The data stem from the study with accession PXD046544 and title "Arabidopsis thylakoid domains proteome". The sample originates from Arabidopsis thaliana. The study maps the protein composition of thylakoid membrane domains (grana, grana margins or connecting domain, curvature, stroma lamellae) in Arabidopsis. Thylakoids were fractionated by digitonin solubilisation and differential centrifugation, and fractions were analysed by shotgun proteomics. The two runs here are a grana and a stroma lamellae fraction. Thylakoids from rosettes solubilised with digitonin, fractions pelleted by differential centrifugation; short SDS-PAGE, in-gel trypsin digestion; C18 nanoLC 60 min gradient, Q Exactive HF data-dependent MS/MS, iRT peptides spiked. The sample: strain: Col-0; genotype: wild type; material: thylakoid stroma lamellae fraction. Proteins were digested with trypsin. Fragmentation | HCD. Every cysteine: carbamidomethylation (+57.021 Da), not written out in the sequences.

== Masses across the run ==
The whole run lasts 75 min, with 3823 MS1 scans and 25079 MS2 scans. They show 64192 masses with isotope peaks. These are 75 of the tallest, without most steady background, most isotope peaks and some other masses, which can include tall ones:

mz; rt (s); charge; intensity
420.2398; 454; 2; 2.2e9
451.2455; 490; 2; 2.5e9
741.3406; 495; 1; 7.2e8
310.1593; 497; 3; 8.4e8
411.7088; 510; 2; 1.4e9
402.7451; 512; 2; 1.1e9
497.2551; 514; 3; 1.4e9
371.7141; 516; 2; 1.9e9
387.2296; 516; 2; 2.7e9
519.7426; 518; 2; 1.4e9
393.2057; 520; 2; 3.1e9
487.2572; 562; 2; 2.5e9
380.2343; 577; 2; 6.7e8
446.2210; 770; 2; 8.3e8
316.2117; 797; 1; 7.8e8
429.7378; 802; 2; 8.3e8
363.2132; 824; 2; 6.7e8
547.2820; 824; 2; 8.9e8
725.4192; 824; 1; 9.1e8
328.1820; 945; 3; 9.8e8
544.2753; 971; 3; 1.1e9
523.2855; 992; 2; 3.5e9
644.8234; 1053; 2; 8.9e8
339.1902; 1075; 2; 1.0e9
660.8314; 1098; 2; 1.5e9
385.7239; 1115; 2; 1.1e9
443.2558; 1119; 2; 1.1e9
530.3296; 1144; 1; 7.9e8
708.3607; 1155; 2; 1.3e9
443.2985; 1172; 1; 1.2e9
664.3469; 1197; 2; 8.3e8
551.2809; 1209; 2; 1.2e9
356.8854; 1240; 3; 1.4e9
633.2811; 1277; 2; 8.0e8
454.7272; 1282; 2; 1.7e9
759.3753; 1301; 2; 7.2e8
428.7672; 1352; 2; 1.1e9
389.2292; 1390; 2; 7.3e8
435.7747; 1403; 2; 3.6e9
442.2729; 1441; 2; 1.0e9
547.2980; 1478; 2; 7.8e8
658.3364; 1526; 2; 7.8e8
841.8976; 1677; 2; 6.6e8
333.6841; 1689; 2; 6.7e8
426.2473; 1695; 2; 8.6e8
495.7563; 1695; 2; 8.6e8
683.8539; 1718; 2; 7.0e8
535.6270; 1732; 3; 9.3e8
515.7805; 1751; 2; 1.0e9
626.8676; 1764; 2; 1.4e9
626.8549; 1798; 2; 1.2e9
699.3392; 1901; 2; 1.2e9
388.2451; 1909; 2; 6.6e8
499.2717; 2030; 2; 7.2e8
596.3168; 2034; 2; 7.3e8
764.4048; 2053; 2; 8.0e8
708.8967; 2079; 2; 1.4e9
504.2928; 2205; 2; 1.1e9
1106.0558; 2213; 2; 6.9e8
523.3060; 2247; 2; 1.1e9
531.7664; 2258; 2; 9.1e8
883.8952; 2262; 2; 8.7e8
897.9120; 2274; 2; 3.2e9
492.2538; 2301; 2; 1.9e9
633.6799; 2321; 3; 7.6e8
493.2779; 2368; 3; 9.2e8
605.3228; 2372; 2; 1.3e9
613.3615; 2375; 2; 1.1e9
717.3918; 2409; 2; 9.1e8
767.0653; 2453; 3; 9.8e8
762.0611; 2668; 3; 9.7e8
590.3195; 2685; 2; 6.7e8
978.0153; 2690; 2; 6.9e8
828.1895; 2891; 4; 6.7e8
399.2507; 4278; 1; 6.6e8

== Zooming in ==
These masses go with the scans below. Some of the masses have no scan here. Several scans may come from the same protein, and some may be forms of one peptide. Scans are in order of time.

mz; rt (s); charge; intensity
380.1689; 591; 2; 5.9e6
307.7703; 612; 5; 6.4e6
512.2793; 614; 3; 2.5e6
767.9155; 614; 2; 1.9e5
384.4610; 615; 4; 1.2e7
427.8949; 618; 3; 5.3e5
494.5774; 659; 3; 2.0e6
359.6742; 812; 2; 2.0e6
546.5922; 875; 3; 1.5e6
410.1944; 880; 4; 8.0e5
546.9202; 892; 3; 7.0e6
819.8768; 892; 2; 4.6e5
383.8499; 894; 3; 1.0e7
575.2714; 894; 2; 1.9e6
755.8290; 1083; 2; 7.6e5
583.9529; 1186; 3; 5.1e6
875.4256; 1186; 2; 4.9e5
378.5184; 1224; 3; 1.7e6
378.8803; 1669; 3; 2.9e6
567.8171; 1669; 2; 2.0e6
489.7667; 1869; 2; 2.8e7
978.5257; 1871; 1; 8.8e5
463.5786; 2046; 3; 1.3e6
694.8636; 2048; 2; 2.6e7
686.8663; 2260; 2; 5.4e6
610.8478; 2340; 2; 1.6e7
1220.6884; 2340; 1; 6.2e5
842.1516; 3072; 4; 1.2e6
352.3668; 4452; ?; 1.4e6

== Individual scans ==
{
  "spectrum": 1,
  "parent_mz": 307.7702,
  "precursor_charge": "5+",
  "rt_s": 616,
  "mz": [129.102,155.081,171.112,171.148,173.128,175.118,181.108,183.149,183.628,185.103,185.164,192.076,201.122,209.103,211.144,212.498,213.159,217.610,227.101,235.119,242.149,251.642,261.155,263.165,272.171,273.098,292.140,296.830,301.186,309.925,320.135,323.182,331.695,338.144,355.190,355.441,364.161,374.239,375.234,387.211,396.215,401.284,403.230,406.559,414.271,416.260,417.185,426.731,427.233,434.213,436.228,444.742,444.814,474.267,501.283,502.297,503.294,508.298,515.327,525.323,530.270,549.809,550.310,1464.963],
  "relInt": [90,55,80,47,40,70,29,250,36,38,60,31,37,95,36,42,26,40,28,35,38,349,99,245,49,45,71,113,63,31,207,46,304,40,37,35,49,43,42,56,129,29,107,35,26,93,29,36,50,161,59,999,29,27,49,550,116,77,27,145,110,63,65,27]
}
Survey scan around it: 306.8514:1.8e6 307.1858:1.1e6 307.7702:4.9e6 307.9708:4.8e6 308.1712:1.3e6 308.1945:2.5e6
Putative IDs:
1) VEAHPIPEHPRPR [confident]
Protein: Geranylgeranyl diphosphate reductase, chloroplastic (CHLP, Q9CA67)
Ion assignments: y1 (175.12); a2 (201.12); y4^2+ (263.17); y2 (272.17); y7^3+ (296.83); EAH-18 internal (320.14); y5-17^2+ (323.18); y5^2+ (331.70); EAH internal (338.14); PEH internal (364.16); y6-18^2+ (387.21); y6^2+ (396.22); y7-17^2+ (436.23); y7^2+ (444.74); y8^2+ (501.28); y4-17 (508.30); y4 (525.32); y9^2+ (549.81); y9^2+ isotope (550.31)

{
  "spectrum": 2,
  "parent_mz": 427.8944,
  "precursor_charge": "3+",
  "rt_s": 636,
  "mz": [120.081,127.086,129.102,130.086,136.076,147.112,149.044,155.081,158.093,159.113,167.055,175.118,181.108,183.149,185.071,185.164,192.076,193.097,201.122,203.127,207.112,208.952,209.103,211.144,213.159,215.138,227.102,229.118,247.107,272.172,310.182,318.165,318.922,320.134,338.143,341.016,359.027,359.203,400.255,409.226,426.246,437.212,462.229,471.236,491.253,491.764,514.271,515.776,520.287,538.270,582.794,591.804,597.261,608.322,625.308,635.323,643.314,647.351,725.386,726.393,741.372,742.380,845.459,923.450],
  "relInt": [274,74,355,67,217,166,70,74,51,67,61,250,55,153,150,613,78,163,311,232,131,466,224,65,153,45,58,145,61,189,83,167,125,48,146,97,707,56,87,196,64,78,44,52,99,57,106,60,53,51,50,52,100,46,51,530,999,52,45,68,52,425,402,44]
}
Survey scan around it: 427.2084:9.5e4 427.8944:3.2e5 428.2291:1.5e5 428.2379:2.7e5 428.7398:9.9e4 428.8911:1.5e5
Compared with scan 1, this peptide measures about 253.15 Da lighter. Recurring here: scan 1's y1 and y2. Shifted by that mass, divided by the ion's charge: that scan's y7^2+ to 318.17 (y5^2+ here).
Putative IDs:
1) VEAHPIPEHPR [confident]
Protein: Geranylgeranyl diphosphate reductase, chloroplastic (CHLP, Q9CA67)
Ion assignments: y1-17 (158.09); y1 (175.12); a2 (201.12); b2 (229.12); y2 (272.17); y5^2+ (318.17); EAH-18 internal (320.13); EAH internal (338.14); y3 (409.23); b4 (437.21); y8^2+ (491.76); y4 (538.27); y10-18^2+ (582.79); y10^2+ (591.80); y5 (635.32); b6 (647.35); b7-18 (726.39); y7 (845.46)

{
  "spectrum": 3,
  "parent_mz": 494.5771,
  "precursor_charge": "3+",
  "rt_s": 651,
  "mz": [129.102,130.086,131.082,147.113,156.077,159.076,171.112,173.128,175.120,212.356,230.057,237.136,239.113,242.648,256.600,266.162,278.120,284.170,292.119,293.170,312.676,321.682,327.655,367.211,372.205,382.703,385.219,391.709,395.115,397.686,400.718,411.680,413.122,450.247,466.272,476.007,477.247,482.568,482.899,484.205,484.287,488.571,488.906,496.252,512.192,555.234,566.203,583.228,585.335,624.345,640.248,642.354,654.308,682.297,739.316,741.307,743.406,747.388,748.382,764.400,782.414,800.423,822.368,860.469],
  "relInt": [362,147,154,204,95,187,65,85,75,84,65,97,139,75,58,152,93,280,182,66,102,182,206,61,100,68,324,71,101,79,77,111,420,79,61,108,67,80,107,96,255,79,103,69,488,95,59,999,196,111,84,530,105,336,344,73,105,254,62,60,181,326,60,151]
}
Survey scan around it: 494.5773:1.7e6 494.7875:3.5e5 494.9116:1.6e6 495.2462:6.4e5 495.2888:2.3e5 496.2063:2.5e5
Putative IDs:
1) CDHVAVGTGTVTHK [confident]
Protein: Geranylgeranyl diphosphate reductase, chloroplastic (CHLP, Q9CA67)
Ion assignments: y1-18 (129.10); y1-17 (130.09); GT-28 internal (131.08); y1 (147.11); GT internal (159.08); VA internal (171.11); HV internal (237.14); TH internal (239.11); y4^2+ (242.65); b4^2+ (256.60); y2-18 (266.16); y2 (284.17); b5^2+ (292.12); y5^2+ (293.17); y6-18^2+ (312.68); y6^2+ (321.68); y3-18 (367.21); y7^2+ (372.21); y3 (385.22); y8-18^2+ (391.71); b3-18 (395.12); y8^2+ (400.72); b8-18^2+ (411.68); b3 (413.12); y9^2+ (450.25); y4-18 (466.27); y10-17^2+ (477.25); y4 (484.29); p-18^3+ (488.57); p-17^3+ (488.91); b4 (512.19); a5 (555.23); b5 (583.23); y5 (585.34); y6-18 (624.35); y6 (642.35); b6 (682.30); b7 (739.32); y7 (743.41); y8-18 (782.41); y8 (800.42)

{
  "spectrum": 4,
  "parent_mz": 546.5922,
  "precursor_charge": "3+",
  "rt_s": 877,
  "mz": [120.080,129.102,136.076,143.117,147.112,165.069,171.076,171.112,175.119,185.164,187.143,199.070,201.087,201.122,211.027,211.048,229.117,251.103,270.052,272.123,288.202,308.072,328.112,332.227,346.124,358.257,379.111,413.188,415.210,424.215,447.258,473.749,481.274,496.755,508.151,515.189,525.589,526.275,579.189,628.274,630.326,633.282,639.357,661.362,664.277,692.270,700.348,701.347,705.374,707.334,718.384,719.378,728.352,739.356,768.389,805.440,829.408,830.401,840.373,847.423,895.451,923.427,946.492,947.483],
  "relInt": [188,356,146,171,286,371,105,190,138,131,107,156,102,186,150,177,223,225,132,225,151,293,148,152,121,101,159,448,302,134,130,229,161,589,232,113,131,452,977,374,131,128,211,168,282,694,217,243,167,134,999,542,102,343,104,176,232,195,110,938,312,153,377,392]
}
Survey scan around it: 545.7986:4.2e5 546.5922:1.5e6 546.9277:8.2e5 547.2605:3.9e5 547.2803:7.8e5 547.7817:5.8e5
Putative IDs:
1) M[Oxidation]CAEAIVEGSQNGKK [confident]
Protein: Geranylgeranyl diphosphate reductase, chloroplastic (CHLP, Q9CA67)
Ion assignments: y1-18 (129.10); y1 (147.11); AE internal (201.09); VE-28 internal (201.12); VE internal (229.12); AEA internal (272.12); b2 (308.07); y3 (332.23); b3 (379.11); y8-18^2+ (415.21); y8^2+ (424.22); y9^2+ (473.75); b4 (508.15); b5-64 (515.19); b5 (579.19); b6-64 (628.27); y12^2+ (630.33); y6 (661.36); a6 (664.28); b6 (692.27); y7-17 (701.35); y7 (718.38); y8-18 (829.41); y8-17 (830.40); y8 (847.42); y9 (946.49)

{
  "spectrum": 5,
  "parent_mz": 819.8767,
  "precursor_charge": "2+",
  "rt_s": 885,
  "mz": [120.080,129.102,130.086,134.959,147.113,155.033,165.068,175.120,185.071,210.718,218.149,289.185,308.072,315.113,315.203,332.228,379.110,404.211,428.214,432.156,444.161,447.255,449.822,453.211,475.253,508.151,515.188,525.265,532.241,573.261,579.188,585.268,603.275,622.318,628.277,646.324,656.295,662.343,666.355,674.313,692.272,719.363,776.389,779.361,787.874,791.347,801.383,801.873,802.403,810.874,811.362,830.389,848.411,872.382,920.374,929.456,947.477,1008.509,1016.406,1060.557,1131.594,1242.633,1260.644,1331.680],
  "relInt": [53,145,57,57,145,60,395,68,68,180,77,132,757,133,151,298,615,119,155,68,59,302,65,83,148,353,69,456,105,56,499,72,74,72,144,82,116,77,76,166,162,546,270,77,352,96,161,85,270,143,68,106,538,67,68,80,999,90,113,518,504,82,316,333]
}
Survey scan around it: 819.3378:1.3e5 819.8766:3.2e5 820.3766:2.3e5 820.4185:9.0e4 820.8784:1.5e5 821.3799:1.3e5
Compared with scan 4, this peptide measures about 0.98 Da heavier. The peaks in common include that scan's b2, b3, b4, b5, b6, y1 and y3. Shifted by that mass: that scan's y6 to 662.34, y7 to 719.36, y8 to 848.41, y9 to 947.48.
Putative IDs:
1) M[Oxidation]CAEAIVEGSQN[Deamidated]GKK [confident]
Protein: Geranylgeranyl diphosphate reductase, chloroplastic (CHLP, Q9CA67)
Ion assignments: y1-18 (129.10); y1-17 (130.09); y1 (147.11); b2 (308.07); b3-64 (315.11); y3-17 (315.20); y3 (332.23); b3 (379.11); CAEA internal (432.16); y4 (447.26); b4 (508.15); b5-64 (515.19); b5 (579.19); y12-17^2+ (622.32); b6-64 (628.28); y6 (662.34); b6 (692.27); y7 (719.36); p-64^2+ (787.87); b7 (791.35); p-18^2+ (810.87); p-17^2+ (811.36); y8-18 (830.39); y8 (848.41); b8 (920.37); y9-18 (929.46); y9 (947.48); y10 (1060.56); y11 (1131.59); y12-18 (1242.63); y12 (1260.64); y13 (1331.68)

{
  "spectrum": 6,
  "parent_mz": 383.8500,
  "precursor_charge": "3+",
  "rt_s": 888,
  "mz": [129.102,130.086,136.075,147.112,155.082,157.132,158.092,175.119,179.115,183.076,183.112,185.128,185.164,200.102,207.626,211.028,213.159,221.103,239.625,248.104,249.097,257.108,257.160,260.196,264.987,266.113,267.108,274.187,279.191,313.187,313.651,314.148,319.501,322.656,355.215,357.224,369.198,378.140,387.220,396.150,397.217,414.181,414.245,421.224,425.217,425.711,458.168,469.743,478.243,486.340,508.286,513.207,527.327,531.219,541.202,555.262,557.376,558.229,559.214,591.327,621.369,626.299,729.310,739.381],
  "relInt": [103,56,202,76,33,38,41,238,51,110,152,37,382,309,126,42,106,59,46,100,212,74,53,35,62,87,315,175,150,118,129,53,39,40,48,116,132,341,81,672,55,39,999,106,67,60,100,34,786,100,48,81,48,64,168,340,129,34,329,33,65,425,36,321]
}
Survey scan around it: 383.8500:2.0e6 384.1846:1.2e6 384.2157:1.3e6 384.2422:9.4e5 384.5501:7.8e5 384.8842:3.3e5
Putative IDs:
1) EHEYIGM[Oxidation]VR [confident]
Protein: Geranylgeranyl diphosphate reductase, chloroplastic (CHLP, Q9CA67)
Ion assignments: Imm-Y (136.08); y1-17 (158.09); y1 (175.12); y4-64^2+ (207.63); y4^2+ (239.63); b2-18 (249.10); y2-17 (257.16); b2 (267.11); y2 (274.19); y3-64 (357.22); b3-18 (378.14); b3 (396.15); y4-64 (414.25); y3 (421.22); y4 (478.24); y5-64 (527.33); a4 (531.22); b4-18 (541.20); b4 (559.21); y5 (591.33)

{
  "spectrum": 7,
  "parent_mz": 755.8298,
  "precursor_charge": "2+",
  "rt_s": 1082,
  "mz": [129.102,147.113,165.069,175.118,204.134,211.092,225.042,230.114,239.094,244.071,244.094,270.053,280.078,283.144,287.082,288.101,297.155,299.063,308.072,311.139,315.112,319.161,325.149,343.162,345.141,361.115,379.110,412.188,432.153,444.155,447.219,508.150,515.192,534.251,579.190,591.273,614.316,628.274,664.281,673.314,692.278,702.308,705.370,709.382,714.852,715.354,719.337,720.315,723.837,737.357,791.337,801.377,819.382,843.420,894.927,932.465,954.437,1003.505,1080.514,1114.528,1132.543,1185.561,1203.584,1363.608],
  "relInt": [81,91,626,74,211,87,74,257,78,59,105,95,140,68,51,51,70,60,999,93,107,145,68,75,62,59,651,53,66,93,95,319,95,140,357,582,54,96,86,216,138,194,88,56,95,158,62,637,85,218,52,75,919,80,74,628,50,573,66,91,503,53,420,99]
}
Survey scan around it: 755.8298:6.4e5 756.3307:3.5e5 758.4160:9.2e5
Against scan 5, the neutral mass is about 128.09 Da lighter. Shared peaks include scan 5's b2, b3, b4, b5, b6, b7 and y1. Shifted by that mass: that scan's y3 to 204.13 (y2 here), y4 to 319.16 (y3 here), y6 to 534.25 (y5 here), y7 to 591.27 (y6 here), y8 to 720.32 (y7 here).
Putative IDs:
1) M[Oxidation]CAEAIVEGSQN[Deamidated]GK [confident]
Protein: Geranylgeranyl diphosphate reductase, chloroplastic (CHLP, Q9CA67)
Ion assignments: y1-18 (129.10); y1 (147.11); y2 (204.13); QN[Deamidated] internal (244.09); a2 (280.08); b2 (308.07); b3-64 (315.11); y3 (319.16); CAE internal (361.12); b3 (379.11); CAEA internal (432.15); b4-64 (444.16); y4 (447.22); b4 (508.15); b5-64 (515.19); y5 (534.25); b5 (579.19); y6 (591.27); b6-64 (628.27); a6 (664.28); b6 (692.28); y7-18 (702.31); y7 (720.32); b7 (791.34); y8-18 (801.38); y8 (819.38); y9 (932.47); y10 (1003.51); y11-18 (1114.53); y11 (1132.54); y12 (1203.58); y13 (1363.61)

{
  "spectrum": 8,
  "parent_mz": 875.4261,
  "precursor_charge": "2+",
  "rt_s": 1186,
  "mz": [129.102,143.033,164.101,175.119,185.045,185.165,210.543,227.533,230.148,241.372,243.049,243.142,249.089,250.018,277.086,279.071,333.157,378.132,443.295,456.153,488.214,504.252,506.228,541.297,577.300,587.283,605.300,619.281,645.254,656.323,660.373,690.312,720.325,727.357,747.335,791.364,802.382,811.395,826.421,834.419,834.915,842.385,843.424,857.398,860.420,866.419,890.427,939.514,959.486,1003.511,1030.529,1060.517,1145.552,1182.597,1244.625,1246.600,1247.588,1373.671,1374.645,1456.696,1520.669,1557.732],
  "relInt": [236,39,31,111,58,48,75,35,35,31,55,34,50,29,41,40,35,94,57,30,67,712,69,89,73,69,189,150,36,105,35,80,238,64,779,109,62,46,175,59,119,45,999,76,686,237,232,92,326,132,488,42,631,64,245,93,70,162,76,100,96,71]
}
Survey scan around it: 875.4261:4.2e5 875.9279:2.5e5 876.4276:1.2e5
Putative IDs:
1) KTM[Oxidation]EVDAVIGADGANSR [confident]
Protein: Geranylgeranyl diphosphate reductase, chloroplastic (CHLP, Q9CA67)
Ion assignments: y1 (175.12); b2 (230.15); TM[Oxidation] internal (249.09); M[Oxidation]E internal (277.09); TM[Oxidation]E internal (378.13); b4-18 (488.21); y5 (504.25); b4 (506.23); b5-64 (541.30); a5 (577.30); b5-18 (587.28); b5 (605.30); y6 (619.28); b6-64 (656.32); y7 (690.31); b6 (720.33); b7-64 (727.36); y8 (747.34); b7 (791.36); y16-18^2+ (802.38); p-64^2+ (843.42); y9 (860.42); p-18^2+ (866.42); b8 (890.43); b9-64 (939.51); y10 (959.49); b9 (1003.51); y11 (1030.53); b10 (1060.52); y12 (1145.55); b12-64 (1182.60); y13 (1244.63); b12 (1246.60); y14 (1373.67); b14 (1374.65); y15-64 (1456.70); b16-18 (1557.73)

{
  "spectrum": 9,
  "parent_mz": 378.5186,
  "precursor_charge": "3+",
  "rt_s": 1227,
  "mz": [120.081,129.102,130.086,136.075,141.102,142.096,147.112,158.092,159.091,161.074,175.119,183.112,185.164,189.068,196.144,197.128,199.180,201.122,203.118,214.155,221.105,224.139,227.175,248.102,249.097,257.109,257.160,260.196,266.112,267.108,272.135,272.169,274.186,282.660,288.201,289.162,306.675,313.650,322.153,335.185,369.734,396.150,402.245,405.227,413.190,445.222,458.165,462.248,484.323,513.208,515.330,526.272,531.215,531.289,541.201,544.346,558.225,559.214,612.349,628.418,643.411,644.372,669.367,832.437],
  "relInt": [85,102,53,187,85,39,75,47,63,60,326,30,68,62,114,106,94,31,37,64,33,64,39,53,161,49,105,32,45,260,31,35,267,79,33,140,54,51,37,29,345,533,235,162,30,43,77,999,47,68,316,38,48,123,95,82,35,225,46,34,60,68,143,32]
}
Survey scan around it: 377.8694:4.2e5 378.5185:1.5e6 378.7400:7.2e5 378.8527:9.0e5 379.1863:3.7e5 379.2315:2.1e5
Compared with scan 6, this peptide measures about 15.99 Da lighter. The peaks in common include that scan's b2, b3, b4, y1 and y2. Shifted by that mass: that scan's y3 to 405.23, y4 to 462.25.
Putative IDs:
1) EHEYIGMVR [confident]
Protein: Geranylgeranyl diphosphate reductase, chloroplastic (CHLP, Q9CA67)
Ion assignments: Imm-Y (136.08); y1-17 (158.09); GM-28 internal (161.07); y1 (175.12); GM internal (189.07); y3^2+ (203.12); b2-18 (249.10); y2-17 (257.16); b2 (267.11); y2 (274.19); b3 (396.15); y3 (405.23); y4-17 (445.22); y4 (462.25); a4 (531.22); b4-18 (541.20); b4 (559.21)

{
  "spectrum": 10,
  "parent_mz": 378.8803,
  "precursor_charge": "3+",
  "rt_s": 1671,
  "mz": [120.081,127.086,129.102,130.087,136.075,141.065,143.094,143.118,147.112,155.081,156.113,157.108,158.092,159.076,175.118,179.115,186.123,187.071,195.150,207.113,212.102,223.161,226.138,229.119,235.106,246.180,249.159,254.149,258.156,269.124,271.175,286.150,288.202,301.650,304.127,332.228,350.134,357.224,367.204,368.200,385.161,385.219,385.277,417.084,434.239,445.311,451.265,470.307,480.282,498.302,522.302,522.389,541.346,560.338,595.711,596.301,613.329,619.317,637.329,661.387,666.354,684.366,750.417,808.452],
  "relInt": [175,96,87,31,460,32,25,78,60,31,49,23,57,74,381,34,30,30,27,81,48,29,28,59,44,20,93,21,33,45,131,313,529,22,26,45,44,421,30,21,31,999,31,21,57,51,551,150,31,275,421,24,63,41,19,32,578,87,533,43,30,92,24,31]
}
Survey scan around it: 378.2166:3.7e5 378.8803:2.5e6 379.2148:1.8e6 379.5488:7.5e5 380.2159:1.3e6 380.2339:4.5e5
Putative IDs:
1) REVLDAYLR [confident]
Protein: Geranylgeranyl diphosphate reductase, chloroplastic (CHLP, Q9CA67)
Ion assignments: Imm-Y (136.08); y1-18 (157.11); y1-17 (158.09); DA-28 internal (159.08); y1 (175.12); DA internal (187.07); AY-28 internal (207.11); y3^2+ (226.14); EV internal (229.12); AY internal (235.11); a2 (258.16); b2-17 (269.12); y2-17 (271.18); b2 (286.15); y2 (288.20); DAY internal (350.13); a3 (357.22); b3-18 (367.20); b3 (385.22); y3-17 (434.24); y3 (451.27); a4 (470.31); b4 (498.30); y4 (522.30); b5-17 (596.30); b5 (613.33); y5-18 (619.32); y5 (637.33); b6-18 (666.35); b6 (684.37); y6 (750.42)

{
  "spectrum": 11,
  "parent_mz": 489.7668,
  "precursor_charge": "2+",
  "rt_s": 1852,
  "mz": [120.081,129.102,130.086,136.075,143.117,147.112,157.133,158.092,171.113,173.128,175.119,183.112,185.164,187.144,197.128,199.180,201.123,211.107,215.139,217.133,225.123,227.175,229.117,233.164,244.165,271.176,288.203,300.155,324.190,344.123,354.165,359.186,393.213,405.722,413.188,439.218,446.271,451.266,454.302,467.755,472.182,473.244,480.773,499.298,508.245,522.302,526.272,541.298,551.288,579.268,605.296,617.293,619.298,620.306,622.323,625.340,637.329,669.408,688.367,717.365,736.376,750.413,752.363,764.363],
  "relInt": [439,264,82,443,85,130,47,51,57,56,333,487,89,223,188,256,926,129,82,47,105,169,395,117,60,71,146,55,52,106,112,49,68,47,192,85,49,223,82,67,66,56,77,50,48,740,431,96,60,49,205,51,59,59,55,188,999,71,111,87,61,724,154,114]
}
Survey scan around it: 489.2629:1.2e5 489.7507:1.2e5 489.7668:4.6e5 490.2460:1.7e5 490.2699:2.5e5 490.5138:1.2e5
Relative to scan 10, this peptide measures about 156.10 Da lighter. Shared peaks include scan 10's y1, y2, y3, y4, y5 and y6. Moved by the same mass: scan 10's b3 to 229.12 (b2 here).
Putative IDs:
1) EVLDAYLR [confident]
Protein: Geranylgeranyl diphosphate reductase, chloroplastic (CHLP, Q9CA67)
Ion assignments: Imm-Y (136.08); y1-17 (158.09); y1 (175.12); a2 (201.12); b2-18 (211.11); b2 (229.12); y2-17 (271.18); y2 (288.20); LDA internal (300.16); b3-18 (324.19); b4-18 (439.22); y3 (451.27); y4 (522.30); y5-17 (620.31); y5 (637.33); y6 (750.41)

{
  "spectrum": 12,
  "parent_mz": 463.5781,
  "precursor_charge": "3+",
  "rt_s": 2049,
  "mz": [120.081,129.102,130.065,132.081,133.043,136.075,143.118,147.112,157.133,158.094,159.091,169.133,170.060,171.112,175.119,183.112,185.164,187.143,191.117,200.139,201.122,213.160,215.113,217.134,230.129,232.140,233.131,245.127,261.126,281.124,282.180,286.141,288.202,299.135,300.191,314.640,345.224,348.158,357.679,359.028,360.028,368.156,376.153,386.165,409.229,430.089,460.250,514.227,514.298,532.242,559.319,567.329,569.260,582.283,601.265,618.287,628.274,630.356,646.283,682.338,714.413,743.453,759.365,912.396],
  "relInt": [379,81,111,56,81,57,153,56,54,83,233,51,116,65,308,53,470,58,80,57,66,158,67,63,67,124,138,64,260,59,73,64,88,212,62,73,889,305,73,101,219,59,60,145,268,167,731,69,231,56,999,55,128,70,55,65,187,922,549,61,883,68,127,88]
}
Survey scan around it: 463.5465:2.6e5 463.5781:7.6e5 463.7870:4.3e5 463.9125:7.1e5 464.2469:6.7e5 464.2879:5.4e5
Putative IDs:
1) M[Oxidation]ISPSNIAVDIGR [confident]
Protein: Geranylgeranyl diphosphate reductase, chloroplastic (CHLP, Q9CA67)
Ion assignments: AV-28 internal (143.12); y1-17 (158.09); AV internal (171.11); y1 (175.12); IS-18 internal (183.11); IS internal (201.12); y2-17 (215.11); y2 (232.14); a2 (233.13); b2 (261.13); PSN-18 internal (281.12); AVD internal (286.14); PSN internal (299.14); y3 (345.22); b3 (348.16); SPSN internal (386.17); y4 (460.25); b5-18 (514.23); b5 (532.24); y5 (559.32); b6-64 (582.28); a6 (618.29); b6-18 (628.27); y6 (630.36); b6 (646.28); b7 (759.37)

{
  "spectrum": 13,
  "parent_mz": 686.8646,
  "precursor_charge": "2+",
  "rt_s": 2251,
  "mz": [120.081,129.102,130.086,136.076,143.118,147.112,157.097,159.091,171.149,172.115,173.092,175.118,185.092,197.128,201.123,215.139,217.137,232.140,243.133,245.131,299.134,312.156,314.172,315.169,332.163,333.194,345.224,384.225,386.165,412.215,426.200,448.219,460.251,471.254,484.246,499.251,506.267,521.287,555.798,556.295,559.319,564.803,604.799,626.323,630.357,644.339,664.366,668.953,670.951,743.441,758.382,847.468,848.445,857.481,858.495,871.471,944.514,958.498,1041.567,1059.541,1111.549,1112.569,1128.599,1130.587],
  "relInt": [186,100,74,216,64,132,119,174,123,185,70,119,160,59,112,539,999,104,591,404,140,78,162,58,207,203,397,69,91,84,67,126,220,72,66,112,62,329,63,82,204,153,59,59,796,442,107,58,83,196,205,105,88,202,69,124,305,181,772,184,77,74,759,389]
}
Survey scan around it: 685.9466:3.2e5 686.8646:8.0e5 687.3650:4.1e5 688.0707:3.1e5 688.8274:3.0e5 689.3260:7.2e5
Compared with scan 12, this peptide measures about 16.00 Da lighter. Shared peaks include scan 12's y1, y2, y3, y4, y5 and y6. Moved by the same mass: scan 12's b2 to 245.13, b3 to 332.16.
Putative IDs:
1) MISPSNIAVDIGR [confident]
Protein: Geranylgeranyl diphosphate reductase, chloroplastic (CHLP, Q9CA67)
Ion assignments: SP-28 internal (157.10); y1 (175.12); SP internal (185.09); IS internal (201.12); a2 (217.14); y2 (232.14); b2 (245.13); PSN internal (299.13); b3 (332.16); y3 (345.22); SPSN internal (386.17); PSNI internal (412.22); y4 (460.25); y10^2+ (521.29); y11-18^2+ (555.80); y11-17^2+ (556.30); y5 (559.32); y11^2+ (564.80); y6 (630.36); y7 (743.44); y8 (857.48); y9 (944.51); y10 (1041.57); y11 (1128.60)

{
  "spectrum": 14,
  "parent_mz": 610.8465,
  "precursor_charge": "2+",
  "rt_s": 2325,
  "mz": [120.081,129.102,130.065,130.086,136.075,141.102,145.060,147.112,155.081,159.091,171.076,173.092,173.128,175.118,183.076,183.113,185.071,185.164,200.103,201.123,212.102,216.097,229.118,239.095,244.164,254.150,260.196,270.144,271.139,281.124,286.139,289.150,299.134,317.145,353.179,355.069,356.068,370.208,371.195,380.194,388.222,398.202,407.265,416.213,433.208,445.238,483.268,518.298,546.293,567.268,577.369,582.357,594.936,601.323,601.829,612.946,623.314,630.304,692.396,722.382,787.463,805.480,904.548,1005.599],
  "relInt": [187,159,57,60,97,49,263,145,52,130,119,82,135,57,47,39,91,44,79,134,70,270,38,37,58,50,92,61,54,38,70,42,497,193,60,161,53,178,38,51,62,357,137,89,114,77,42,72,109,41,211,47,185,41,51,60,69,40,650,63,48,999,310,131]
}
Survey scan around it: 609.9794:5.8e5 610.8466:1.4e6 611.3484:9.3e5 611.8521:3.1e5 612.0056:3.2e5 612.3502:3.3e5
Putative IDs:
1) SGATVIN[Deamidated]GLFLK [confident]
Protein: Geranylgeranyl diphosphate reductase, chloroplastic (CHLP, Q9CA67)
Ion assignments: Imm-F (120.08); y1-18 (129.10); y1-17 (130.09); b2 (145.06); y1 (147.11); AT-18 internal (155.08); AT internal (173.09); TV-28 internal (173.13); TV-18 internal (183.11); TV internal (201.12); b3 (216.10); IN[Deamidated] internal (229.12); y2 (260.20); IN[Deamidated]G internal (286.14); a4 (289.15); b4-18 (299.13); b4 (317.15); b5-18 (398.20); y3 (407.27); b5 (416.21); N[Deamidated]GLF internal (433.21); y5 (577.37); y6 (692.40); y7 (805.48); y8 (904.55); y9 (1005.60)

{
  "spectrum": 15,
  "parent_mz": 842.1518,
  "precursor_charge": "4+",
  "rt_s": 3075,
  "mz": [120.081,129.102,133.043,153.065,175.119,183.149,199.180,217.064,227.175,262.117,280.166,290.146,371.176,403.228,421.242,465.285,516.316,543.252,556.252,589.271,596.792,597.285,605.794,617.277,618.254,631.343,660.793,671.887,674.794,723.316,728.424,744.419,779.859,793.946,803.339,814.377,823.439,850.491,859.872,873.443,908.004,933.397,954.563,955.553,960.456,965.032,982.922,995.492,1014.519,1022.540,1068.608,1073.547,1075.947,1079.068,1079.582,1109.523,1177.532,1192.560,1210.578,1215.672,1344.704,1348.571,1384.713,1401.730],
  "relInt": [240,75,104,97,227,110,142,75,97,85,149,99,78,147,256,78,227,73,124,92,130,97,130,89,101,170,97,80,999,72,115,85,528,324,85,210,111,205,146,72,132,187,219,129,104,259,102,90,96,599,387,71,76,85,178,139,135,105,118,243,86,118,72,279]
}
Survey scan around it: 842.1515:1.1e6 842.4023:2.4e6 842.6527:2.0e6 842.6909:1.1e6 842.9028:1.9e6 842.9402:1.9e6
Putative IDs:
1) KM[Oxidation]DNCKPCGGAIPLCM[Oxidation]VGEFNLPLDIIDR [confident]
Protein: Geranylgeranyl diphosphate reductase, chloroplastic (CHLP, Q9CA67)
Ion assignments: Imm-F (120.08); Imm-C(cam) (133.04); y1 (175.12); II-28 internal (199.18); II internal (227.18); FN internal (262.12); y2 (290.15); PLC internal (371.18); y3 (403.23); y7^2+ (421.24); y4 (516.32); PCGGAI internal (556.25); PLCM[Oxidation]V internal (617.28); b11^2+ (618.25); y5 (631.34); b12^2+ (674.79); b13^2+ (723.32); y6 (744.42); b14^2+ (779.86); b15^2+ (859.87); b16^2+ (933.40); y8 (954.56); b17^2+ (982.92); y9 (1068.61); b19^2+ (1075.95); y10 (1215.67); y11 (1344.70); b12 (1348.57); y12-17 (1384.71); y12 (1401.73)

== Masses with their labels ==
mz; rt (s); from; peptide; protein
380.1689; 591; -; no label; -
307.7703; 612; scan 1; VEAHPIPEHPRPR; CHLP
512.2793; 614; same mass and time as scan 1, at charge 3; VEAHPIPEHPRPR; CHLP
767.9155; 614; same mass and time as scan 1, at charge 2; VEAHPIPEHPRPR; CHLP
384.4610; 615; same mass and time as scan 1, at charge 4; VEAHPIPEHPRPR; CHLP
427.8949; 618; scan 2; VEAHPIPEHPR; CHLP
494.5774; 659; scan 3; CDHVAVGTGTVTHK; CHLP
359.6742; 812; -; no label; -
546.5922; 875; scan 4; M[Oxidation]CAEAIVEGSQNGKK; CHLP
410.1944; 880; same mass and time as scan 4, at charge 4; M[Oxidation]CAEAIVEGSQNGKK; CHLP
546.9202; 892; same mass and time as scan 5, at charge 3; M[Oxidation]CAEAIVEGSQN[Deamidated]GKK; CHLP
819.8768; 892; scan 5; M[Oxidation]CAEAIVEGSQN[Deamidated]GKK; CHLP
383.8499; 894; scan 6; EHEYIGM[Oxidation]VR; CHLP
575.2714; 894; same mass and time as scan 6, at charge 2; EHEYIGM[Oxidation]VR; CHLP
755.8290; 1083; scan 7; M[Oxidation]CAEAIVEGSQN[Deamidated]GK; CHLP
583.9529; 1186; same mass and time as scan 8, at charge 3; KTM[Oxidation]EVDAVIGADGANSR; CHLP
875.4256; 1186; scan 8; KTM[Oxidation]EVDAVIGADGANSR; CHLP
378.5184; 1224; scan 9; EHEYIGMVR; CHLP
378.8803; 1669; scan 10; REVLDAYLR; CHLP
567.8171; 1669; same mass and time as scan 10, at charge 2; REVLDAYLR; CHLP
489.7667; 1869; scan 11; EVLDAYLR; CHLP
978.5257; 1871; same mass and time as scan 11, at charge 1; EVLDAYLR; CHLP
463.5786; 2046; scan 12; M[Oxidation]ISPSNIAVDIGR; CHLP
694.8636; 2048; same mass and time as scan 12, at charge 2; M[Oxidation]ISPSNIAVDIGR; CHLP
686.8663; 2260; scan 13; MISPSNIAVDIGR; CHLP
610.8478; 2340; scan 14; SGATVIN[Deamidated]GLFLK; CHLP
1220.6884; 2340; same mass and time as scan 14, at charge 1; SGATVIN[Deamidated]GLFLK; CHLP
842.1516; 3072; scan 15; KM[Oxidation]DNCKPCGGAIPLCM[Oxidation]VGEFNLPLDIIDR; CHLP
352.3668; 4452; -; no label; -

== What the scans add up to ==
- Scans 1, 2, 3, 4, 5, 6, 7, 8, 9, 10, 11, 12, 13, 14 and 15: 12 peptides of Geranylgeranyl diphosphate reductase, chloroplastic (CHLP, Q9CA67). These scans cover residues 87-115, 122-134, 138-155, 161-172, 201-217, 271-284, 310-322 and 355-369 of its 467 residues.